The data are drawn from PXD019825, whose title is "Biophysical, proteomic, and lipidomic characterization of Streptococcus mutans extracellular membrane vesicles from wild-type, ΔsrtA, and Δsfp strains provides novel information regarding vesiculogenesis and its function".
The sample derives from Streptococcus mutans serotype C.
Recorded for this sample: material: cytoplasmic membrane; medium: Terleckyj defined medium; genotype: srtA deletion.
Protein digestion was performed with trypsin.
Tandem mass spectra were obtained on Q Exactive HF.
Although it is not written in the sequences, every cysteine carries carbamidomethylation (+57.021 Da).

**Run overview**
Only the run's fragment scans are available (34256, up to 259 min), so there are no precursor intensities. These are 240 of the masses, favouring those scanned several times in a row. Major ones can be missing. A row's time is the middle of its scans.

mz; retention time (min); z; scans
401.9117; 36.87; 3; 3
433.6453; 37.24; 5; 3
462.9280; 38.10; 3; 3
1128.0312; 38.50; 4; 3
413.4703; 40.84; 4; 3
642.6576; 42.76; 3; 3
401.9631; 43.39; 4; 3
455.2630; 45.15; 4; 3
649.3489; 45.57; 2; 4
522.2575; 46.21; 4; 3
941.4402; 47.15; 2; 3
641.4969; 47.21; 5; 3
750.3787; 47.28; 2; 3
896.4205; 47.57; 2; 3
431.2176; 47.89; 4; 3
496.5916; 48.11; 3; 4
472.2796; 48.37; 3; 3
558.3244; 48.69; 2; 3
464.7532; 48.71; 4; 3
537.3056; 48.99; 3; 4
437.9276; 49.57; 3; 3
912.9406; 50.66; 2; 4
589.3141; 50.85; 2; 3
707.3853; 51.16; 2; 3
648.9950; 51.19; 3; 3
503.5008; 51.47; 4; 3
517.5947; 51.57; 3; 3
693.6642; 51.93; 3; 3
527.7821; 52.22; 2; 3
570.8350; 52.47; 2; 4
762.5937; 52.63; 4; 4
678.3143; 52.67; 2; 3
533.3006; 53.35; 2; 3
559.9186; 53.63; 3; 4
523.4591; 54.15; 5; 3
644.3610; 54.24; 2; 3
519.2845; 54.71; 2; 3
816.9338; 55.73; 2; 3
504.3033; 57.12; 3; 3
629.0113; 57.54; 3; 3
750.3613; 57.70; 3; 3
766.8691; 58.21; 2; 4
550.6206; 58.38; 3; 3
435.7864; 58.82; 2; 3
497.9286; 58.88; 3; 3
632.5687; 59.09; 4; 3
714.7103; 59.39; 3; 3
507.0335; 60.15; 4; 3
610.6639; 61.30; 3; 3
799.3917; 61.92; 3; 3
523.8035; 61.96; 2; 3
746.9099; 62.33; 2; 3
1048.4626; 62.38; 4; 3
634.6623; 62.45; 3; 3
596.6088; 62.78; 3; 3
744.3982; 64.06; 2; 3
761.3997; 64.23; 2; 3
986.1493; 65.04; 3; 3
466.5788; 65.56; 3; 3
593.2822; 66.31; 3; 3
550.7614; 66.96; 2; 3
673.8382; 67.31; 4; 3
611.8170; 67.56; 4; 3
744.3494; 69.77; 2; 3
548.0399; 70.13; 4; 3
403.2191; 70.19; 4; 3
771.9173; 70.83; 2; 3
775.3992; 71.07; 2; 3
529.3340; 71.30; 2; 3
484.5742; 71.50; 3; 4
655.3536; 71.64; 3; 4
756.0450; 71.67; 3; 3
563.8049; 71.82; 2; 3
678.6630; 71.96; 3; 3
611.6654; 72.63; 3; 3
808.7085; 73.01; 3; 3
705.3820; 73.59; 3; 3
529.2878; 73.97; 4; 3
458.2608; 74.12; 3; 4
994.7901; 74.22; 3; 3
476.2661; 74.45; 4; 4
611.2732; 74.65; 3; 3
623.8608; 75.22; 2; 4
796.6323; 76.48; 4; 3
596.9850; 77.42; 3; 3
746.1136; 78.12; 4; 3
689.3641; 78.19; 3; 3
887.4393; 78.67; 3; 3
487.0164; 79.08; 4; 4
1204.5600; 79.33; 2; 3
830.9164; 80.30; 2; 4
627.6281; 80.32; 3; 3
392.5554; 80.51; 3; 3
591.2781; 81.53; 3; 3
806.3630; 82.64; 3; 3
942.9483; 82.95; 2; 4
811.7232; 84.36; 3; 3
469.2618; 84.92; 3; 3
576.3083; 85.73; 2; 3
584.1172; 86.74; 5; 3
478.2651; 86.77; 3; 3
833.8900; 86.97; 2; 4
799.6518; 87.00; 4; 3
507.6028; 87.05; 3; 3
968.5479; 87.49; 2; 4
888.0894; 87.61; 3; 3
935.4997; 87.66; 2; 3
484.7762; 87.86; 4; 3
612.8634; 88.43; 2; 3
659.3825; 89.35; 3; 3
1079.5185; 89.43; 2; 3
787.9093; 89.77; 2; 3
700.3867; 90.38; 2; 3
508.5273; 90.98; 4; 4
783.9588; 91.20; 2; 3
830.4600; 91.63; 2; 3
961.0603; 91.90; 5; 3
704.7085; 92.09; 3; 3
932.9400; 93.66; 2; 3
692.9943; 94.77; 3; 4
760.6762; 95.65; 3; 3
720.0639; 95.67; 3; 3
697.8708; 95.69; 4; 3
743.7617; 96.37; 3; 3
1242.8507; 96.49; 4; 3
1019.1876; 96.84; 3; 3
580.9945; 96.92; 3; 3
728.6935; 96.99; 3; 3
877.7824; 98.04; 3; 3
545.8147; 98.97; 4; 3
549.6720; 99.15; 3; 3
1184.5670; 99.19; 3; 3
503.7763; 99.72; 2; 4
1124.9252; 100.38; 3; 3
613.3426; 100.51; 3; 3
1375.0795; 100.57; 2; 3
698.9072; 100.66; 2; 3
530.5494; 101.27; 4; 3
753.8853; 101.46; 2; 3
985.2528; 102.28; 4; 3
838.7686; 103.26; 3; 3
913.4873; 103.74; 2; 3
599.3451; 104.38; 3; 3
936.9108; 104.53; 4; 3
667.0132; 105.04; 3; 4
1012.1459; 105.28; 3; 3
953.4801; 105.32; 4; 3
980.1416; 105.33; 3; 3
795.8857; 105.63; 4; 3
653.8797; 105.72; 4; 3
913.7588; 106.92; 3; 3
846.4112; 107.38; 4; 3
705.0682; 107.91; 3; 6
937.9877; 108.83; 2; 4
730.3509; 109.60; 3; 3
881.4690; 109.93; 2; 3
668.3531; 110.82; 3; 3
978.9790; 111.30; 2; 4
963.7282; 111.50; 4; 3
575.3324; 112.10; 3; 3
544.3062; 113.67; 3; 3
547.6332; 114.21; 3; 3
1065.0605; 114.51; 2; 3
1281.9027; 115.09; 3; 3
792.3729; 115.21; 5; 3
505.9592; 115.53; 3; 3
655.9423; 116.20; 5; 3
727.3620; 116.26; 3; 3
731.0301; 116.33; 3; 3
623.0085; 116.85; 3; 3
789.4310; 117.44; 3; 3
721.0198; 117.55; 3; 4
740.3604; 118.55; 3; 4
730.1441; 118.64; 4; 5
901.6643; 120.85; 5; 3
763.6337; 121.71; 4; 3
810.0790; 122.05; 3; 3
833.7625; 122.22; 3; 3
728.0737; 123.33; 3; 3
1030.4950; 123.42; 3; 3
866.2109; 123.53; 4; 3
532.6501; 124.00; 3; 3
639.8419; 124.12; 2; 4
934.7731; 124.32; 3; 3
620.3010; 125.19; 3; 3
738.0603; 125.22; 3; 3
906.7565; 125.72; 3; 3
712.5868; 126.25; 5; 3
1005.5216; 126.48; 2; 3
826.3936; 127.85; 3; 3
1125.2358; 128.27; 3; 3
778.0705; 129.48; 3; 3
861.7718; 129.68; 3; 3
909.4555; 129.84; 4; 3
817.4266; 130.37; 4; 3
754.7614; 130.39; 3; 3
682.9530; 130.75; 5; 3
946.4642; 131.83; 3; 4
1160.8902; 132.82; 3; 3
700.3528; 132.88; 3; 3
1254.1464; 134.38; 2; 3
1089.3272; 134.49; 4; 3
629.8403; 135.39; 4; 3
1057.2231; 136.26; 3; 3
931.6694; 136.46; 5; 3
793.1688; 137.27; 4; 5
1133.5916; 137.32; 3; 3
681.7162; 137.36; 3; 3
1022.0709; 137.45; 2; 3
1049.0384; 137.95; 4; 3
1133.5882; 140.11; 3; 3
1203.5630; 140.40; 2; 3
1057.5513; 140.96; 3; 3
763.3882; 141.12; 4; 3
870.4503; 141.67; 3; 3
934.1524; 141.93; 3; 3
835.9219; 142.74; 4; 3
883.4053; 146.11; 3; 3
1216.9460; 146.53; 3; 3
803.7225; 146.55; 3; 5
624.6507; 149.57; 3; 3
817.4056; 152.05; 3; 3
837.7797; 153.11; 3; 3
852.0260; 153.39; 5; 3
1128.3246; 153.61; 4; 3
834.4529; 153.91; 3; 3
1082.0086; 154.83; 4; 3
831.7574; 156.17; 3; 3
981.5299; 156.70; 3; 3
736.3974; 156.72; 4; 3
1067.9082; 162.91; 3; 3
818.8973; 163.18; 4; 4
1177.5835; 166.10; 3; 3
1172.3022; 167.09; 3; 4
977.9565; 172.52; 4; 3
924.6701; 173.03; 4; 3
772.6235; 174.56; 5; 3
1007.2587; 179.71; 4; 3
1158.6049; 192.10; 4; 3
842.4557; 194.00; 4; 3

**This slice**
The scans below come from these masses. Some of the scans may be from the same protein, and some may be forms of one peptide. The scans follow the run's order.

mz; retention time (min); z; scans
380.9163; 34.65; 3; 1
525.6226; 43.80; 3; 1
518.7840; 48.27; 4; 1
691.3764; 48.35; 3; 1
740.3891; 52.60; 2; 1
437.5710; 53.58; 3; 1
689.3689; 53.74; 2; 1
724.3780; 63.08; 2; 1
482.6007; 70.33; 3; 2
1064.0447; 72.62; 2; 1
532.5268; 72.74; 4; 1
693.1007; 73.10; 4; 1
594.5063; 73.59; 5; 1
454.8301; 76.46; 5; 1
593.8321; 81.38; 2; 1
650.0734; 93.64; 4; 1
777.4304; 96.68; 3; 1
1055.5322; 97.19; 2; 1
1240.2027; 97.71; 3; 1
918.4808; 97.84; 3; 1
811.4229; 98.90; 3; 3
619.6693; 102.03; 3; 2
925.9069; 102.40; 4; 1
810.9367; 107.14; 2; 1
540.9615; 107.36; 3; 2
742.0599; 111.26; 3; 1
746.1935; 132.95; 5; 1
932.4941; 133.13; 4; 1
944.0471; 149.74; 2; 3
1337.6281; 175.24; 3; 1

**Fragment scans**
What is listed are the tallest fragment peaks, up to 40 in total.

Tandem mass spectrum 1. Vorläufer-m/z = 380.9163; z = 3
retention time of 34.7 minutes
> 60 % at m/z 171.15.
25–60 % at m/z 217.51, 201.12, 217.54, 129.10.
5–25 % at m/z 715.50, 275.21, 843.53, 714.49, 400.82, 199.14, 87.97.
Best hit: VVVEGVAIVKK, 90%
From: Large ribosomal subunit protein uL24 (rplX, Q8DS24)
Assigned peaks:
y2 +KK: 275.21
y7: 714.49
y8 +E: 843.53
b2 +VV: 199.14
y1-H2O: 129.10
a2: 171.15

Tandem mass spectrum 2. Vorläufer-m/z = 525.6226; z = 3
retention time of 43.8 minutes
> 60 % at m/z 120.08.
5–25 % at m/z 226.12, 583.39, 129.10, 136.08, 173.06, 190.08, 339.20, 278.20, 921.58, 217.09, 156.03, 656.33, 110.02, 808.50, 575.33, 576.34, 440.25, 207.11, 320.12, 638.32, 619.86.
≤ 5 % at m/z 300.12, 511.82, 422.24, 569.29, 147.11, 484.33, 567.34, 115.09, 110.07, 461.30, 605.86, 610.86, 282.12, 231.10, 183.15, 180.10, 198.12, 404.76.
Best hit: KKQVVPQLTESFNG, 99%
From: Probable manganese-dependent inorganic pyrophosphatase (ppaC, O68579)
Assigned peaks:
y2 +NG: 190.08
b2(2+) +KK: 129.10
b4 +QV: 484.33
b5 +V: 583.39
b7 +PQ: 808.50
b7(2+): 404.76
b8 +L: 921.58
b8(2+): 461.30
b9(2+) +T: 511.82
b10(2+) +E: 576.34
b11(2+) +S: 619.86
y2-NH3: 173.06
y3-NH3: 320.12
b10-H2O(2+): 567.34
b11-H2O(2+): 610.86
internal-PQ-CO: 198.12
internal-PQ: 226.12
internal-TE: 231.10
internal-PQL: 339.20
internal-PQLT: 440.25
internal-PQLTE: 569.29
internal-PQLTES: 656.33
imm F: 120.08

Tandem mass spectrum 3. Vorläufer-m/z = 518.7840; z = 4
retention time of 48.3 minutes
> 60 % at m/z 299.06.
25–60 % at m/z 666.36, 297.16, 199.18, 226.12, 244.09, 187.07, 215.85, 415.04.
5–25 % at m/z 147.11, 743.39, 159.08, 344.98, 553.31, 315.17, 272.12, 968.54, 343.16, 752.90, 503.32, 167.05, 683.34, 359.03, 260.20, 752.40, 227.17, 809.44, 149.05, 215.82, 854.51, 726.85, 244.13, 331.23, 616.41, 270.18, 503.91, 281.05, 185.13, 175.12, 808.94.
Best hit: ADGVIIATPEHNHTITAALK, 99%
From: NAD(P)H-dependent oxidoreductase (IGS65_002795, A0AAX1K3Y3)
Assigned peaks:
y1 +K: 147.11
y2 +L: 260.20
y3 +A: 331.23
y5 +TA: 503.32
y6 +I: 616.41
y8 +HT: 854.51
y9 +N: 968.54
y10(2+) +H: 553.31
y12(2+) +PE: 666.36
y14(2+) +AT: 752.40
y15(2+) +I: 808.94
b2 +AD: 187.07
b3 +G: 244.09
b4 +V: 343.16
y14-H2O(2+): 743.39
a2: 159.08
a4: 315.17
internal-TAA-H2O: 226.12
internal-TAA: 244.13
internal-GVI: 270.18
internal-DGV: 272.12

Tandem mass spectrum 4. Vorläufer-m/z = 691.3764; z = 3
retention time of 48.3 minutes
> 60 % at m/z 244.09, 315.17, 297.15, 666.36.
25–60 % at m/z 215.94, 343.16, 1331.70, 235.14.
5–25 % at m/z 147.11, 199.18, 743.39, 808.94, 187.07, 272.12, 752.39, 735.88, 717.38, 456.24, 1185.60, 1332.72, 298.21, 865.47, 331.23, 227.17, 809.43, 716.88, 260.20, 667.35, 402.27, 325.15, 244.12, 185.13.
The same neutral mass as scan 3, in a different charge state and at about the same time. The peaks in common include scan 3's b2, b3, b4, y1, y2, y3 and y15(2+).
Best hit: ADGVIIATPEHNHTITAALK, 99%
From: NAD(P)H-dependent oxidoreductase (IGS65_002795, A0AAX1K3Y3)
Assigned peaks:
y1 +K: 147.11
y2 +L: 260.20
y3 +A: 331.23
y4 +A: 402.27
y12: 1331.70
y13(2+) +T: 716.88
y15(2+) +IA: 808.94
b2 +AD: 187.07
b3 +G: 244.09
b4 +V: 343.16
b5 +I: 456.24
y14-H2O(2+): 743.39
b4-H2O: 325.15
a4: 315.17
internal-IA: 185.13
internal-II-CO: 199.18
internal-II: 227.17
internal-DGV: 272.12
internal-IIA: 298.21
y13(2+) M+1: 717.38

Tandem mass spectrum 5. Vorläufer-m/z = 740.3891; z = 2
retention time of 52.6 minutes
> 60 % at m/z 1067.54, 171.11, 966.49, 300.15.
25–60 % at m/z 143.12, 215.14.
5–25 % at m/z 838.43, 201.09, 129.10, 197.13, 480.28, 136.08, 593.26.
Best hit: VAEITGAVSGDAYVK, 90%
From: NAD(P)H-dependent oxidoreductase (IGS65_002795, A0AAX1K3Y3)
Assigned peaks:
y4: 480.28
y8: 838.43
y10 +GA: 966.49
y11 +T: 1067.54
b2 +VA: 171.11
b3 +E: 300.15
y1-H2O: 129.10
a2: 143.12
internal-IT-H2O: 197.13
internal-AE: 201.09
internal-IT: 215.14
imm Y: 136.08

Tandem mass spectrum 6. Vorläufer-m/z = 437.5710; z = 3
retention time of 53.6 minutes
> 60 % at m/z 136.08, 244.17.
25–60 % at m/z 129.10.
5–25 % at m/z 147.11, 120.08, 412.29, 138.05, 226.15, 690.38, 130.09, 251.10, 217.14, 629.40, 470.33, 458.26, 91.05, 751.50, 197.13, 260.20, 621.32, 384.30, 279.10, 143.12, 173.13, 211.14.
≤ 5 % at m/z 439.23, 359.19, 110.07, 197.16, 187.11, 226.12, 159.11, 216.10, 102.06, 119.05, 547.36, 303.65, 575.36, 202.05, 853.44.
Best hit: KLGLYDYVDPK, 99%
From: HAD family hydrolase (IGS65_004220, A0AAX1K4M0)
Assigned peaks:
y1 +K: 147.11
y2 +P: 244.17
y3 +D: 359.19
y4 +V: 458.26
y5 +Y: 621.32
b4: 412.29
b5 +Y: 575.36
b6 +D: 690.38
b7 +Y: 853.44
y1-H2O: 129.10
y1-NH3: 130.09
y2-H2O: 226.15
a4: 384.30
a5: 547.36
internal-YD-CO: 251.10
internal-YD: 279.10
imm Y: 136.08

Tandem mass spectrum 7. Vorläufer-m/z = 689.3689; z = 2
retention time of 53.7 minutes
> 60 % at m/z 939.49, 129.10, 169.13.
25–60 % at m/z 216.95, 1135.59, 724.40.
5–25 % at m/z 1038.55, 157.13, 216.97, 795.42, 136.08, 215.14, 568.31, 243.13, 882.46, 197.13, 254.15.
Best hit: LEPVGSASSIVYR, 99%
From: Probable manganese-dependent inorganic pyrophosphatase (ppaC, O68579)
Assigned peaks:
y6: 724.40
y7 +A: 795.42
y8 +S: 882.46
y9 +G: 939.49
y10 +V: 1038.55
y11 +P: 1135.59
y11(2+): 568.31
b2 +LE: 243.13
a2: 215.14
internal-PV-CO: 169.13
internal-PV: 197.13
internal-PVG: 254.15
imm Y: 136.08

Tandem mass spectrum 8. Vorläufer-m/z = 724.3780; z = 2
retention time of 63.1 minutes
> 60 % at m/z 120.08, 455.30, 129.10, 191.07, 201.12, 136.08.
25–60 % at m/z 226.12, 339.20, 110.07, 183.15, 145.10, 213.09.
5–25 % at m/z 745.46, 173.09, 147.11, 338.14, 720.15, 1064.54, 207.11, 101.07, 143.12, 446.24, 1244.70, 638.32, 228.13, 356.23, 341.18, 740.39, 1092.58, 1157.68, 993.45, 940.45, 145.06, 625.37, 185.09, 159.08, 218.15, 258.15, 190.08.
Best hit: KQVVPQLTESFN(+0.98)G, 65% or something unlisted, 35%
From: Probable manganese-dependent inorganic pyrophosphatase (ppaC, O68579), if the peptide is right
Assigned peaks:
y2 +N(+0.98)G: 191.07
y3 +F: 338.14
y9: 993.45
b3 +KQV: 356.23
b4 +V: 455.30
b3-NH3: 339.20
imm Q: 101.07
imm F: 120.08

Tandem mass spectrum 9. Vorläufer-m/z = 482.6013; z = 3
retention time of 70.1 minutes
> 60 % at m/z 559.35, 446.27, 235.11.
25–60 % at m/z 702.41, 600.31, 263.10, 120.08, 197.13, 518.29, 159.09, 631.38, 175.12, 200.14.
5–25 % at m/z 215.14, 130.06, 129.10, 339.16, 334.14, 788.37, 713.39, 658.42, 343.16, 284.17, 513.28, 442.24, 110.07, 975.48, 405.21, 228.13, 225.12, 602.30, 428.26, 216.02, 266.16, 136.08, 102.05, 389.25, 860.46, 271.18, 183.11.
Best hit: MKNVEWVIGTLR, 99%
From: NAD(P)H-dependent oxidoreductase (IGS65_002795, A0AAX1K3Y3)
Assigned peaks:
y1 +R: 175.12
y3 +TL: 389.25
y4 +G: 446.27
y5 +I: 559.35
y6 +V: 658.42
b5: 602.30
b6 +W: 788.37
y2-NH3: 271.18
y4-H2O: 428.26
internal-NVE: 343.16
imm E: 102.05
imm W: 159.09

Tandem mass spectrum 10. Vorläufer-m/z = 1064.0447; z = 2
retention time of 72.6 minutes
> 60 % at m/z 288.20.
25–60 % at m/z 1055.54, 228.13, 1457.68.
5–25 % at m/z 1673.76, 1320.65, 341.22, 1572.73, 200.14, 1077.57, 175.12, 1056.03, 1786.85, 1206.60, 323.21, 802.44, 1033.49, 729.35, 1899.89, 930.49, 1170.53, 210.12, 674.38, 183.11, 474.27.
Best hit: QVILTDHNEFQQSIADIR, 99%
From: Probable manganese-dependent inorganic pyrophosphatase (ppaC, O68579)
Assigned peaks:
y1 +R: 175.12
y2 +I: 288.20
y4 +AD: 474.27
y6 +SI: 674.38
y7 +Q: 802.44
y8 +Q: 930.49
y9 +F: 1077.57
y10 +E: 1206.60
y11 +N: 1320.65
y12(2+) +H: 729.35
y13 +D: 1572.73
y14 +T: 1673.76
y15 +L: 1786.85
b2 +QV: 228.13
b3 +I: 341.22
b2-H2O: 210.12
b3-H2O: 323.21
b9-NH3: 1033.49
a2: 200.14
prec-NH3(2+): 1055.54

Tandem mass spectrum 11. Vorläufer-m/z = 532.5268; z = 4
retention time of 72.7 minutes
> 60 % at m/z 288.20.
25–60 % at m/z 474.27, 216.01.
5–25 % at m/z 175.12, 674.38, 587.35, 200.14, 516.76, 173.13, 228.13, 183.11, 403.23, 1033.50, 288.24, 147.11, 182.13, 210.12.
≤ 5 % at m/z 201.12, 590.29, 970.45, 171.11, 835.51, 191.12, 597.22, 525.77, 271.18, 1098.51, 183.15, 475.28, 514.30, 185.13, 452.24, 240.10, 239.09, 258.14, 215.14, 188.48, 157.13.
The same neutral mass as scan 10, at another charge and at about the same time. The peaks in common include that scan's b2, y1, y2, y4 and y6.
Best hit: QVILTDHNEFQQSIADIR, 90%
From: Probable manganese-dependent inorganic pyrophosphatase (ppaC, O68579)
Assigned peaks:
y1 +R: 175.12
y2 +I: 288.20
y3 +D: 403.23
y4 +A: 474.27
y5 +I: 587.35
y6 +S: 674.38
b2 +QV: 228.13
b9(2+): 525.77
y2-NH3: 271.18
b2-H2O: 210.12
b8-H2O(2+): 452.24
b9-NH3: 1033.50
b9-H2O(2+): 516.76
b10-H2O(2+): 590.29
a2: 200.14
internal-IA-CO: 157.13
internal-SI-CO: 173.13
internal-SI-H2O: 183.11
internal-IA: 185.13
internal-SI: 201.12
internal-LT: 215.14

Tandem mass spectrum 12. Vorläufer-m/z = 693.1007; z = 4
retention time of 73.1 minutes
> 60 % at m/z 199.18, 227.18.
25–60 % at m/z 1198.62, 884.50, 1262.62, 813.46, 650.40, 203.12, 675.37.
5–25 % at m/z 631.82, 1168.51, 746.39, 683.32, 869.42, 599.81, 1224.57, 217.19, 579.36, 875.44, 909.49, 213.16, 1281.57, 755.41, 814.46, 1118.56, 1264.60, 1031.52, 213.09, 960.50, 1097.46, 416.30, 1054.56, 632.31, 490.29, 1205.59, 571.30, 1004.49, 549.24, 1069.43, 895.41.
Best hit: ILVFGHQNPDSDAIGSSM(+15.99)AYAYLKR, 90%
From: Probable manganese-dependent inorganic pyrophosphatase (ppaC, O68579)
Assigned peaks:
y3 +LKR: 416.30
y4 +Y: 579.36
y5 +A: 650.40
y6 +Y: 813.46
y7 +A: 884.50
y8 +M(+15.99): 1031.52
y9 +S: 1118.56
y10 +S: 1205.59
y11 +G: 1262.62
y11(2+): 631.82
b2 +IL: 227.18
b8: 909.49
y9-CH4SO: 1054.56
y11-CH4SO: 1198.62
y11-CH4SO(2+): 599.81
a2: 199.18
internal-PD: 213.09
Further peaks fit a co-eluting peptide: LVGAPPGYVGYEEAGQLTEK, 3+, precursor 693.35. Ions: b2 213.16, y4 490.29, y6 675.37, b8 755.41, y8 875.44, y9 1004.49, y11 1224.57

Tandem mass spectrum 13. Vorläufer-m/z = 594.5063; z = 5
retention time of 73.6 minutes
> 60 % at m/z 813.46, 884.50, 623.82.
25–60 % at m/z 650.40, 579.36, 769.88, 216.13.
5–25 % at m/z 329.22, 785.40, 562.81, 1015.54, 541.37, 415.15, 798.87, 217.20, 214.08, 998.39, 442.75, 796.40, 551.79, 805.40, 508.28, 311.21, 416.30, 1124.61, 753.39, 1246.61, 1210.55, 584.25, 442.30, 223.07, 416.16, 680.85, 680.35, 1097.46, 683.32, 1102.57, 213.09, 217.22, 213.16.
Against scan 12, this peptide measures about 199.12 Da heavier. Shared peaks include scan 12's y3, y4, y5, y6 and y7.
Best hit: SKILVFGHQNPDSDAIGSSMAYAYLKR, 99%
From: Probable manganese-dependent inorganic pyrophosphatase (ppaC, O68579)
Assigned peaks:
y3 +LKR: 416.30
y4 +Y: 579.36
y5 +A: 650.40
y6 +Y: 813.46
y7 +A: 884.50
y7(2+): 442.75
y8 +M: 1015.54
y8(2+): 508.28
y9 +S: 1102.57
y9(2+): 551.79
y11 +GS: 1246.61
y11(2+): 623.82
y12(2+) +I: 680.35
b2 +SK: 216.13
b3 +I: 329.22
b4 +L: 442.30
b5 +V: 541.37
b10: 1124.61
b10(2+): 562.81
b14(2+): 769.88
b15(2+) +A: 805.40
b3-H2O: 311.21
b15-H2O(2+): 796.40
internal-PD: 213.09
internal-LV: 213.16
internal-PDSD: 415.15
y12(2+) M+1: 680.85

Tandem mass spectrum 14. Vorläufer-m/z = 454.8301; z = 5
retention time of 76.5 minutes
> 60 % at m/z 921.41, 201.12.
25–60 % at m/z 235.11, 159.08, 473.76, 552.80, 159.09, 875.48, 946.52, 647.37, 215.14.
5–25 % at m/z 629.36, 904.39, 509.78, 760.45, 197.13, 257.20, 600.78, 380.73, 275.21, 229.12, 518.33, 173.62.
Best hit: no confident match

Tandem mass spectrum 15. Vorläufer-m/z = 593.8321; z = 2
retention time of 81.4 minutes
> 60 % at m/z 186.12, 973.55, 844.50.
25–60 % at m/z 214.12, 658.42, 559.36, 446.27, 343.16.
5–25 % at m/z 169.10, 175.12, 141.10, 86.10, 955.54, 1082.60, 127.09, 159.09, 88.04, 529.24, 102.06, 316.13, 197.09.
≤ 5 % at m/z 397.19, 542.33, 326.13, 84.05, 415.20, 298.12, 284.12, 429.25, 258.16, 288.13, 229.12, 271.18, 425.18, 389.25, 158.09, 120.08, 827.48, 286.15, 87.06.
Relative to scan 9, the neutral mass is about 259.13 Da lighter. Shared peaks include scan 9's y1, y3, y4, y5 and y6. Moved by the same mass: scan 9's b5 to 343.16 (b3 here), b6 to 529.24 (b4 here).
Best hit: NVEWVIGTLR, 99%
From: NAD(P)H-dependent oxidoreductase (IGS65_002795, A0AAX1K3Y3)
Assigned peaks:
y1 +R: 175.12
y3 +TL: 389.25
y4 +G: 446.27
y5 +I: 559.36
y6 +V: 658.42
y7 +W: 844.50
y8 +E: 973.55
b2 +NV: 214.12
b3 +E: 343.16
b4 +W: 529.24
y1-NH3: 158.09
y2-NH3: 271.18
y4-NH3: 429.25
y5-NH3: 542.33
y7-NH3: 827.48
y8-H2O: 955.54
b2-NH3: 197.09
b3-NH3: 326.13
a1: 87.06
a2: 186.12
internal-VE: 229.12
internal-WV-CO: 258.16
internal-WV: 286.15
internal-EW-CO: 288.13
internal-EW-H2O: 298.12
internal-EW: 316.13
internal-VEW-H2O: 397.19
internal-VEW: 415.20
imm E-H2O: 84.05
imm L/I: 86.10
imm E: 102.06
imm W: 159.09

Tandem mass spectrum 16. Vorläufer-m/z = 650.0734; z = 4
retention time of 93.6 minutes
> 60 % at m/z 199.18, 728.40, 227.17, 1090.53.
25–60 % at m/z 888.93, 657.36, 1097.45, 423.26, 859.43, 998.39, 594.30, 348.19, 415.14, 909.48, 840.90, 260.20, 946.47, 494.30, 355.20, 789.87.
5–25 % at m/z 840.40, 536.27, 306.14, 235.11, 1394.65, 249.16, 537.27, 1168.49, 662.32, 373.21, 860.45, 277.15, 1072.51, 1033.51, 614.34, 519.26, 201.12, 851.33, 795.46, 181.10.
Against scan 12, this peptide measures about 172.11 Da lighter. Recurring here: scan 12's b2 and b8. Moved by the same mass: scan 12's y8 to 859.43 (y7 here), y11 to 1090.53 (y10 here).
Best hit: ILVFGHQNPDSDAIGSSMAYAYLK, 99%
From: Probable manganese-dependent inorganic pyrophosphatase (ppaC, O68579)
Assigned peaks:
y2 +LK: 260.20
y3 +Y: 423.26
y4 +A: 494.30
y5 +Y: 657.36
y6 +A: 728.40
y7 +M: 859.43
y8 +S: 946.47
y9 +S: 1033.51
y10 +G: 1090.53
b2 +IL: 227.17
b7: 795.46
b8 +N: 909.48
b12(2+): 662.32
b13 +A: 1394.65
y10-H2O: 1072.51
a2: 199.18
internal-AY: 235.11
internal-YL-CO: 249.16
internal-YL: 277.15
internal-AYA: 306.14
internal-AYL: 348.19
internal-PDSD: 415.14

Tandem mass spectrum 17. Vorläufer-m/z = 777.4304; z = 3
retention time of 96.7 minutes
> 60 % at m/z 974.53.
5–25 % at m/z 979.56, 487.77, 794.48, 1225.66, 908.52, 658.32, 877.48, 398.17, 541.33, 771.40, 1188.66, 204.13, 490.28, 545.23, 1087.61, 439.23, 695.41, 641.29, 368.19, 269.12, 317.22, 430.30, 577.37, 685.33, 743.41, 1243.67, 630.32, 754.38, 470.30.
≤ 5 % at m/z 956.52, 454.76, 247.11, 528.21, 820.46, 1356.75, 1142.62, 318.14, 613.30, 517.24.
Best hit: KILDAPGVNAYTLPGNEFLLGK, 99%
From: NAD(P)H-dependent oxidoreductase (IGS65_002795, A0AAX1K3Y3)
Assigned peaks:
y2 +GK: 204.13
y3 +L: 317.22
y4 +L: 430.30
y5 +F: 577.37
y7 +NE: 820.46
y8 +G: 877.48
y9 +P: 974.53
y9(2+): 487.77
y10 +L: 1087.61
y11 +T: 1188.66
b4: 470.30
b5 +A: 541.33
b7 +PG: 695.41
b8 +V: 794.48
b9 +N: 908.52
b9(2+): 454.76
b10 +A: 979.56
b10(2+): 490.28
b11 +Y: 1142.62
b12 +T: 1243.67
b13 +L: 1356.75
y9-H2O: 956.52
b12-H2O: 1225.66
internal-PGN: 269.12
internal-PGVN: 368.19
internal-PGNE: 398.17
internal-PGVNA: 439.23
internal-PGNEF: 545.23
internal-PGNEFL: 658.32

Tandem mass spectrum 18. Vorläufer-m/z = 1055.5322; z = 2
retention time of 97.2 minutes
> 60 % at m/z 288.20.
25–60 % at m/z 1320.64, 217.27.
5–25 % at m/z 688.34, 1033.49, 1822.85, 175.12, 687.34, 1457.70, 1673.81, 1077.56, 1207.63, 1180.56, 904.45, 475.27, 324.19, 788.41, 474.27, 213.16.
Against scan 10, the neutral mass is about 17.02 Da lighter. The peaks in common include that scan's y1, y2, y4, y9 and y11. Moved by the same mass: scan 10's b3 to 324.19.
Best hit: (-17.03)-QVILTDHNEFQQSIADIR, 99%
From: Probable manganese-dependent inorganic pyrophosphatase (ppaC, O68579)
Assigned peaks:
y1 +R: 175.12
y2 +I: 288.20
y4 +AD: 474.27
y9: 1077.56
y11 +NE: 1320.64
y12 +H: 1457.70
b3 +(-17.03)-QVI: 324.19
b8: 904.45
b9 +E: 1033.49
b10 +F: 1180.56
b16: 1822.85
internal-VI: 213.16

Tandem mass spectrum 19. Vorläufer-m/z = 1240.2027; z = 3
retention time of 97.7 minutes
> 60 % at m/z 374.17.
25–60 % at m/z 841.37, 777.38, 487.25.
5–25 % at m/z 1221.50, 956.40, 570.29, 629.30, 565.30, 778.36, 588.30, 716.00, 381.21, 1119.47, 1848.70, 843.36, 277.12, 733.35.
Best hit: AMPFELTYADDNNQFLYYNNAHQDPDTM(+15.99)YAK with an M+2 precursor, 35% or AMPFELTYADDNN(+0.98)QFLYYNNAHQDPDTM(+15.99)YAK with an M+1 precursor, 5% or AMPFELTYADDN(+0.98)NQFLYYNNAHQDPDTM(+15.99)YAK with an M+1 precursor, 5% or AMPFELTYADDNNQFLYYN(+0.98)NAHQDPDTM(+15.99)YAK with an M+1 precursor, 5% or something unlisted, 50%
The 1 Da shift has two readings: isotope or deamidation.
From: NAD(P)H-dependent oxidoreductase (IGS65_002795, A0AAX1K3Y3), if the peptide is right
Assigned peaks under the best match:
y3 +YAK: 381.21
y5 +TM(+15.99): 629.30
y7 +PD: 841.37
y8 +D: 956.40
y10 +HQ: 1221.50
y7-CH4SO: 777.38
internal-PFE: 374.17
internal-PFEL: 487.25
internal-PFELT: 588.30

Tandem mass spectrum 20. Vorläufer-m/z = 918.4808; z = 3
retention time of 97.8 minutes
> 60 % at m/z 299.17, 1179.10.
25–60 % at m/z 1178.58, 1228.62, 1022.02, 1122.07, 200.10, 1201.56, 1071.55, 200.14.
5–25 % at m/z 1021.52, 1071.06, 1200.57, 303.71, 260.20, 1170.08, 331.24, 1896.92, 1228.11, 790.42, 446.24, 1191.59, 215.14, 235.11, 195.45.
Best hit: VAQVNTVDINEVLERQNEIEEAIK, 90%
From: Probable manganese-dependent inorganic pyrophosphatase (ppaC, O68579)
Assigned peaks:
y2 +IK: 260.20
y3 +A: 331.24
y17(2+): 1021.52
y18(2+) +V: 1071.06
y20(2+) +NT: 1178.58
b3 +VAQ: 299.17
y20-NH3(2+): 1170.08
y17(2+) M+1: 1022.02
y18(2+) M+1: 1071.55

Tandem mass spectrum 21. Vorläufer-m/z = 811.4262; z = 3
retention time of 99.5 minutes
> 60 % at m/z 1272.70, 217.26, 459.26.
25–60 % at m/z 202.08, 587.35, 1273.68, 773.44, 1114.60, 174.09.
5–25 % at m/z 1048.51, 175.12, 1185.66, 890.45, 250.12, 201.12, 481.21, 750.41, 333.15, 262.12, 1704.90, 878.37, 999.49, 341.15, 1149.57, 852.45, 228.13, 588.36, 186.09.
Best hit: no confident match

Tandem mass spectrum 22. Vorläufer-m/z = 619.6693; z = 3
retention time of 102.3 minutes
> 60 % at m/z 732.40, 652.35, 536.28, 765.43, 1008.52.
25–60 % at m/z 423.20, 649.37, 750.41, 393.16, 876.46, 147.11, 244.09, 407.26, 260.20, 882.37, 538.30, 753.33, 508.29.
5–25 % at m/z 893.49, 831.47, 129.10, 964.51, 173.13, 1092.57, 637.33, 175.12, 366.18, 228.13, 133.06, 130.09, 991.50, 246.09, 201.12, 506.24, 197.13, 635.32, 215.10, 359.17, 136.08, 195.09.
Best hit: LDHGILTVDQINMFLK, 99%
From: NAD(P)H-dependent oxidoreductase (IGS65_002795, A0AAX1K3Y3)
Assigned peaks:
y1 +K: 147.11
y2 +L: 260.20
y3 +F: 407.26
y4 +M: 538.30
y5 +N: 652.35
y6 +I: 765.43
y7 +Q: 893.49
y8 +D: 1008.52
b3 +LDH: 366.18
b4 +G: 423.20
b5 +I: 536.28
b6 +L: 649.37
b7 +T: 750.41
b9 +VD: 964.51
b10 +Q: 1092.57
y1-H2O: 129.10
y1-NH3: 130.09
y5-NH3: 635.32
y7-NH3: 876.46
y8-NH3: 991.50
b7-H2O: 732.40
b8-H2O: 831.47
a2: 201.12
a5: 508.29
internal-HG: 195.09
internal-VD: 215.10
internal-IN: 228.13
internal-DQ: 244.09
internal-NM: 246.09
internal-INM: 359.17
internal-NMF: 393.16
internal-INMF: 506.24

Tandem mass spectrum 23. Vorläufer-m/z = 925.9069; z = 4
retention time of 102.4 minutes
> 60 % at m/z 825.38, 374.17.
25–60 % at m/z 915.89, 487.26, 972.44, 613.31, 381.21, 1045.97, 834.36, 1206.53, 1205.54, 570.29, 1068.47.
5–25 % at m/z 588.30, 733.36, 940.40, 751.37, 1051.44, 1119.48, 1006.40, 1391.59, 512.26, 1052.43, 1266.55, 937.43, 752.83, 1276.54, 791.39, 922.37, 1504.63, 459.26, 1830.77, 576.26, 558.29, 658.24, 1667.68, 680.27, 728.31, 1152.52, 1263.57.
Best hit: AMPFELTYADDNNQFLYYNNAHQDPDTMYAK, 90%
From: NAD(P)H-dependent oxidoreductase (IGS65_002795, A0AAX1K3Y3)
Assigned peaks:
y3 +YAK: 381.21
y4 +M: 512.26
y5 +T: 613.31
y7 +PD: 825.38
y8 +D: 940.40
y9 +Q: 1068.47
y10 +H: 1205.54
y11 +A: 1276.54
y13 +NN: 1504.63
y13(2+): 752.83
y14 +Y: 1667.68
y14(2+): 834.36
y15 +Y: 1830.77
y15(2+): 915.89
y16(2+) +L: 972.44
y17(2+) +F: 1045.97
b5: 576.26
y9-NH3: 1051.44
internal-PFE: 374.17
internal-PFEL: 487.26
internal-PFELT: 588.30
internal-PFELTY: 751.37

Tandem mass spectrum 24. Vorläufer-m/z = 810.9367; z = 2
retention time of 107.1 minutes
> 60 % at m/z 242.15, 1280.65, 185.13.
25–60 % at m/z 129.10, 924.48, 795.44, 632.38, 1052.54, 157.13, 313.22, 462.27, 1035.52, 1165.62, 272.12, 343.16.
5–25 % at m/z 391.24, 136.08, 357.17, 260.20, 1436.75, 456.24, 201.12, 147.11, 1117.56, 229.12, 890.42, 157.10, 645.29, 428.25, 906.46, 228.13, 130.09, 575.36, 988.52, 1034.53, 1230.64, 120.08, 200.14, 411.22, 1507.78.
Best hit: IAGVDLQEYGLAMLK, 99%
From: Probable manganese-dependent inorganic pyrophosphatase (ppaC, O68579)
Assigned peaks:
y1 +K: 147.11
y2 +L: 260.20
y3 +M: 391.24
y4 +A: 462.27
y5 +L: 575.36
y6 +G: 632.38
y7 +Y: 795.44
y8 +E: 924.48
y9 +Q: 1052.54
y10 +L: 1165.62
y11 +D: 1280.65
y13 +GV: 1436.75
y14 +A: 1507.78
b2 +IA: 185.13
b3 +G: 242.15
b5 +VD: 456.24
b12: 1230.64
y1-H2O: 129.10
y1-NH3: 130.09
y9-H2O: 1034.53
y9-NH3: 1035.52
a2: 157.13
a5: 428.25
internal-GV: 157.10
internal-DL-CO: 201.12
internal-AGV: 228.13
internal-DL: 229.12
internal-GVD: 272.12
internal-AGVD: 343.16
internal-DLQ: 357.17
imm Y: 136.08

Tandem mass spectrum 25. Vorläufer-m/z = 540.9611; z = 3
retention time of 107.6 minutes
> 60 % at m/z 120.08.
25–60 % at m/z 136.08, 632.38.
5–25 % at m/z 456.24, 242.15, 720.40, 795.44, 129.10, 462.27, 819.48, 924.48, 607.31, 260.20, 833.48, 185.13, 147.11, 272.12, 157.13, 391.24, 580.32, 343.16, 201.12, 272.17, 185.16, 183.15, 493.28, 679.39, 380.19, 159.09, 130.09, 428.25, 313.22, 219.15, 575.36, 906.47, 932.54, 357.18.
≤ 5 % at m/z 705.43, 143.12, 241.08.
The same neutral mass as scan 24, in a different charge state and at about the same time. The peaks in common include that scan's y1, y2, y3, y4, y5, y6, y7 and y8.
Best hit: IAGVDLQEYGLAMLK, 99%
From: Probable manganese-dependent inorganic pyrophosphatase (ppaC, O68579)
Assigned peaks:
y1 +K: 147.11
y2 +L: 260.20
y3 +M: 391.24
y4 +A: 462.27
y5 +L: 575.36
y6 +G: 632.38
y7 +Y: 795.44
y8 +E: 924.48
b2 +IA: 185.13
b3 +G: 242.15
b5 +VD: 456.24
y1-H2O: 129.10
y1-NH3: 130.09
y8-H2O: 906.47
a2: 157.13
a5: 428.25
internal-GVD: 272.12
internal-AGVD: 343.16
internal-DLQ: 357.18
imm Y: 136.08

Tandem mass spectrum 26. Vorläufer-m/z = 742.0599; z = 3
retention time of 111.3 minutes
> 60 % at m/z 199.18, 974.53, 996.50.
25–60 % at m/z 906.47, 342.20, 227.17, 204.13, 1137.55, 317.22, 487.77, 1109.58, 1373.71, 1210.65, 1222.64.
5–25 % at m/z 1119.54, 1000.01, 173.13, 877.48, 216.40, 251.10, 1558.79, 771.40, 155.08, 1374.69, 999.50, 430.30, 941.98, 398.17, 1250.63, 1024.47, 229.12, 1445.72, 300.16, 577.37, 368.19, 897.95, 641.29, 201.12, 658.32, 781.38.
Best hit: none found

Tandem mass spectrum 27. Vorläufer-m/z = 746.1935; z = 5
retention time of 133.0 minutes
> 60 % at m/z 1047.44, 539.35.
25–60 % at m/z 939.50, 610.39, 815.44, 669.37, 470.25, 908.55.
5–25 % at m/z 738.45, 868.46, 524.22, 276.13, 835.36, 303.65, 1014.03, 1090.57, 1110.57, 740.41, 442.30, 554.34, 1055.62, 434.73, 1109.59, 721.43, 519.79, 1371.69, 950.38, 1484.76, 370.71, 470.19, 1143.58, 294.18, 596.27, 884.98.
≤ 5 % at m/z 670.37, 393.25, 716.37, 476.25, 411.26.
Best hit: RQLGVDAQAVALGNPNEETAFVLDYFGIQAPPVVK, 90%
From: Probable manganese-dependent inorganic pyrophosphatase (ppaC, O68579)
Assigned peaks:
y4: 442.30
y5 +P: 539.35
y6 +A: 610.39
y7 +Q: 738.45
y9 +GI: 908.55
y10 +F: 1055.62
b5: 554.34
b6 +D: 669.37
b7 +A: 740.41
b7(2+): 370.71
b8 +Q: 868.46
b8(2+): 434.73
b9 +A: 939.50
b9(2+): 470.25
b10(2+) +V: 519.79
b11 +A: 1109.59
y7-NH3: 721.43
y20-NH3(2+): 1110.57
internal-PPV: 294.18
internal-PPVV: 393.25
internal-PNEE: 470.19

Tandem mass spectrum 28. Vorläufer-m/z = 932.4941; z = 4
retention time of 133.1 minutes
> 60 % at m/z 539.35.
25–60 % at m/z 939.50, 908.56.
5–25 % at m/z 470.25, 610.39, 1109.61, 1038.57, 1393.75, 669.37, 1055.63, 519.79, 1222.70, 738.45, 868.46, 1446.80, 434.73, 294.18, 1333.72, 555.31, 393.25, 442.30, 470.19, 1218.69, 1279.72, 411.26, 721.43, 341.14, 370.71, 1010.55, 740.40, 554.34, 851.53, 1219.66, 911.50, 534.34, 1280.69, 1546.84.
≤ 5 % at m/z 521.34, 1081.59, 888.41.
The same neutral mass as scan 27, at another charge and at about the same time. Shared peaks include scan 27's b10(2+), b11, y4, y5, y6, y7, y9 and y10.
Best hit: RQLGVDAQAVALGNPNEETAFVLDYFGIQAPPVVK, 99%
From: Probable manganese-dependent inorganic pyrophosphatase (ppaC, O68579)
Assigned peaks:
y4: 442.30
y5 +P: 539.35
y6 +A: 610.39
y7 +Q: 738.45
y8 +I: 851.53
y9 +G: 908.56
y10 +F: 1055.63
y11 +Y: 1218.69
y12 +D: 1333.72
y13 +L: 1446.80
b5: 554.34
b6 +D: 669.37
b7 +A: 740.40
b7(2+): 370.71
b8 +Q: 868.46
b8(2+): 434.73
b9 +A: 939.50
b9(2+): 470.25
b10 +V: 1038.57
b10(2+): 519.79
b11 +A: 1109.61
b11(2+): 555.31
b12 +L: 1222.70
b13 +G: 1279.72
b14 +N: 1393.75
y7-NH3: 721.43
a9: 911.50
internal-PPV: 294.18
internal-PNE: 341.14
internal-PPVV: 393.25
internal-PNEE: 470.19

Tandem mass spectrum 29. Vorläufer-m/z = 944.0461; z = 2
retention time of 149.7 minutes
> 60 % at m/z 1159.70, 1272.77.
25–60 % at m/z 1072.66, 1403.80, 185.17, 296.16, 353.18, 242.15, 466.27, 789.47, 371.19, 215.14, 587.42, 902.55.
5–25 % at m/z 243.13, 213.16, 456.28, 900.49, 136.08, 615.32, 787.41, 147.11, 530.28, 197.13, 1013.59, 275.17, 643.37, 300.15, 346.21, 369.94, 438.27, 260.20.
Best hit: EIAGLMLSGLISDTLLLK, 99%
From: a variant or close relative of Probable manganese-dependent inorganic pyrophosphatase (ppaC, O68579)
Assigned peaks:
y1 +K: 147.11
y2 +L: 260.20
y5 +TLL: 587.42
y7 +SD: 789.47
y8 +I: 902.55
y10 +GL: 1072.66
y11 +S: 1159.70
y12 +L: 1272.77
y13 +M: 1403.80
b2 +EI: 243.13
b4 +AG: 371.19
b6 +LM: 615.32
b3-H2O: 296.16
b4-H2O: 353.18
b5-H2O: 466.27
a2: 215.14
internal-IAG: 242.15

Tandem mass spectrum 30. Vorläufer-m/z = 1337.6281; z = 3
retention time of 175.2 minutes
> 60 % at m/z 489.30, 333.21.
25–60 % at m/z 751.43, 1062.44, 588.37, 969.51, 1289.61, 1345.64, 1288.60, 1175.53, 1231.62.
Best hit: AKEAFDDNGNIINQGTVDFLETCLDNFMSYVGVVSK, 90%
From: NAD(P)H-dependent oxidoreductase (IGS65_002795, A0AAX1K3Y3)
Assigned peaks:
y3 +VSK: 333.21
y5 +GV: 489.30
y6 +V: 588.37
y7 +Y: 751.43
y9 +MS: 969.51
y12 +DNF: 1345.64
b10: 1062.44
b11 +I: 1175.53
b12 +I: 1288.60
b12 M+1: 1289.61

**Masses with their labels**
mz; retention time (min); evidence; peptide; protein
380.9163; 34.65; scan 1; VVVEGVAIVKK; rplX
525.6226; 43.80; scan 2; KKQVVPQLTESFNG; ppaC
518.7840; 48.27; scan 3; ADGVIIATPEHNHTITAALK; NAD(P)H-dependent oxidoreductase (A0AAX1K3Y3)
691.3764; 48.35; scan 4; ADGVIIATPEHNHTITAALK; NAD(P)H-dependent oxidoreductase (A0AAX1K3Y3)
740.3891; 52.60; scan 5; VAEITGAVSGDAYVK; NAD(P)H-dependent oxidoreductase (A0AAX1K3Y3)
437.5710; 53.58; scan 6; KLGLYDYVDPK; HAD family hydrolase (A0AAX1K4M0)
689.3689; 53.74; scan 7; LEPVGSASSIVYR; ppaC
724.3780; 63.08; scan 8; KQVVPQLTESFN(+0.98)G (uncertain); ppaC, if the peptide is right
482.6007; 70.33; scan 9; MKNVEWVIGTLR; NAD(P)H-dependent oxidoreductase (A0AAX1K3Y3)
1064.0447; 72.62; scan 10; QVILTDHNEFQQSIADIR; ppaC
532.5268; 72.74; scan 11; QVILTDHNEFQQSIADIR; ppaC
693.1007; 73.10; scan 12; ILVFGHQNPDSDAIGSSM(+15.99)AYAYLKR; ppaC
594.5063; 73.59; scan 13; SKILVFGHQNPDSDAIGSSMAYAYLKR; ppaC
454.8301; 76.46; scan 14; unknown; -
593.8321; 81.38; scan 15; NVEWVIGTLR; NAD(P)H-dependent oxidoreductase (A0AAX1K3Y3)
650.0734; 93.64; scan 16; ILVFGHQNPDSDAIGSSMAYAYLK; ppaC
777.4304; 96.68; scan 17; KILDAPGVNAYTLPGNEFLLGK; NAD(P)H-dependent oxidoreductase (A0AAX1K3Y3)
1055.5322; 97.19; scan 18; (-17.03)-QVILTDHNEFQQSIADIR; ppaC
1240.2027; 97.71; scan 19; AMPFELTYADDNNQFLYYNNAHQDPDTM(+15.99)YAK with an M+2 precursor (only a guess); NAD(P)H-dependent oxidoreductase (A0AAX1K3Y3), if the peptide is right
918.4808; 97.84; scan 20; VAQVNTVDINEVLERQNEIEEAIK; ppaC
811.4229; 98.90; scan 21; unknown; -
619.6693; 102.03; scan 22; LDHGILTVDQINMFLK; NAD(P)H-dependent oxidoreductase (A0AAX1K3Y3)
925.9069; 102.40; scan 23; AMPFELTYADDNNQFLYYNNAHQDPDTMYAK; NAD(P)H-dependent oxidoreductase (A0AAX1K3Y3)
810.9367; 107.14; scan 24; IAGVDLQEYGLAMLK; ppaC
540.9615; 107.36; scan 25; IAGVDLQEYGLAMLK; ppaC
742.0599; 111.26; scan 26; unknown; -
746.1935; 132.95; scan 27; RQLGVDAQAVALGNPNEETAFVLDYFGIQAPPVVK; ppaC
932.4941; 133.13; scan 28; RQLGVDAQAVALGNPNEETAFVLDYFGIQAPPVVK; ppaC
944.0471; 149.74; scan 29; EIAGLMLSGLISDTLLLK; a variant or close relative of ppaC
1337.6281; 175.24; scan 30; AKEAFDDNGNIINQGTVDFLETCLDNFMSYVGVVSK; NAD(P)H-dependent oxidoreductase (A0AAX1K3Y3)

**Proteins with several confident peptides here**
- Scans 2, 7, 10, 11, 12, 13, 16, 18, 20, 24, 25, 27, 28 and 29: 10 peptides of Probable manganese-dependent inorganic pyrophosphatase (ppaC, O68579) or of its close relatives. Scan 8 may belong here too.
- Scans 3, 4, 5, 9, 15, 17, 22, 23 and 30: 8 peptides of NAD(P)H-dependent oxidoreductase (IGS65_002795, A0AAX1K3Y3). These scans cover residues 66-85, 124-181, 217-278 and 300-311 of its 418 residues. Scan 19 may belong here too.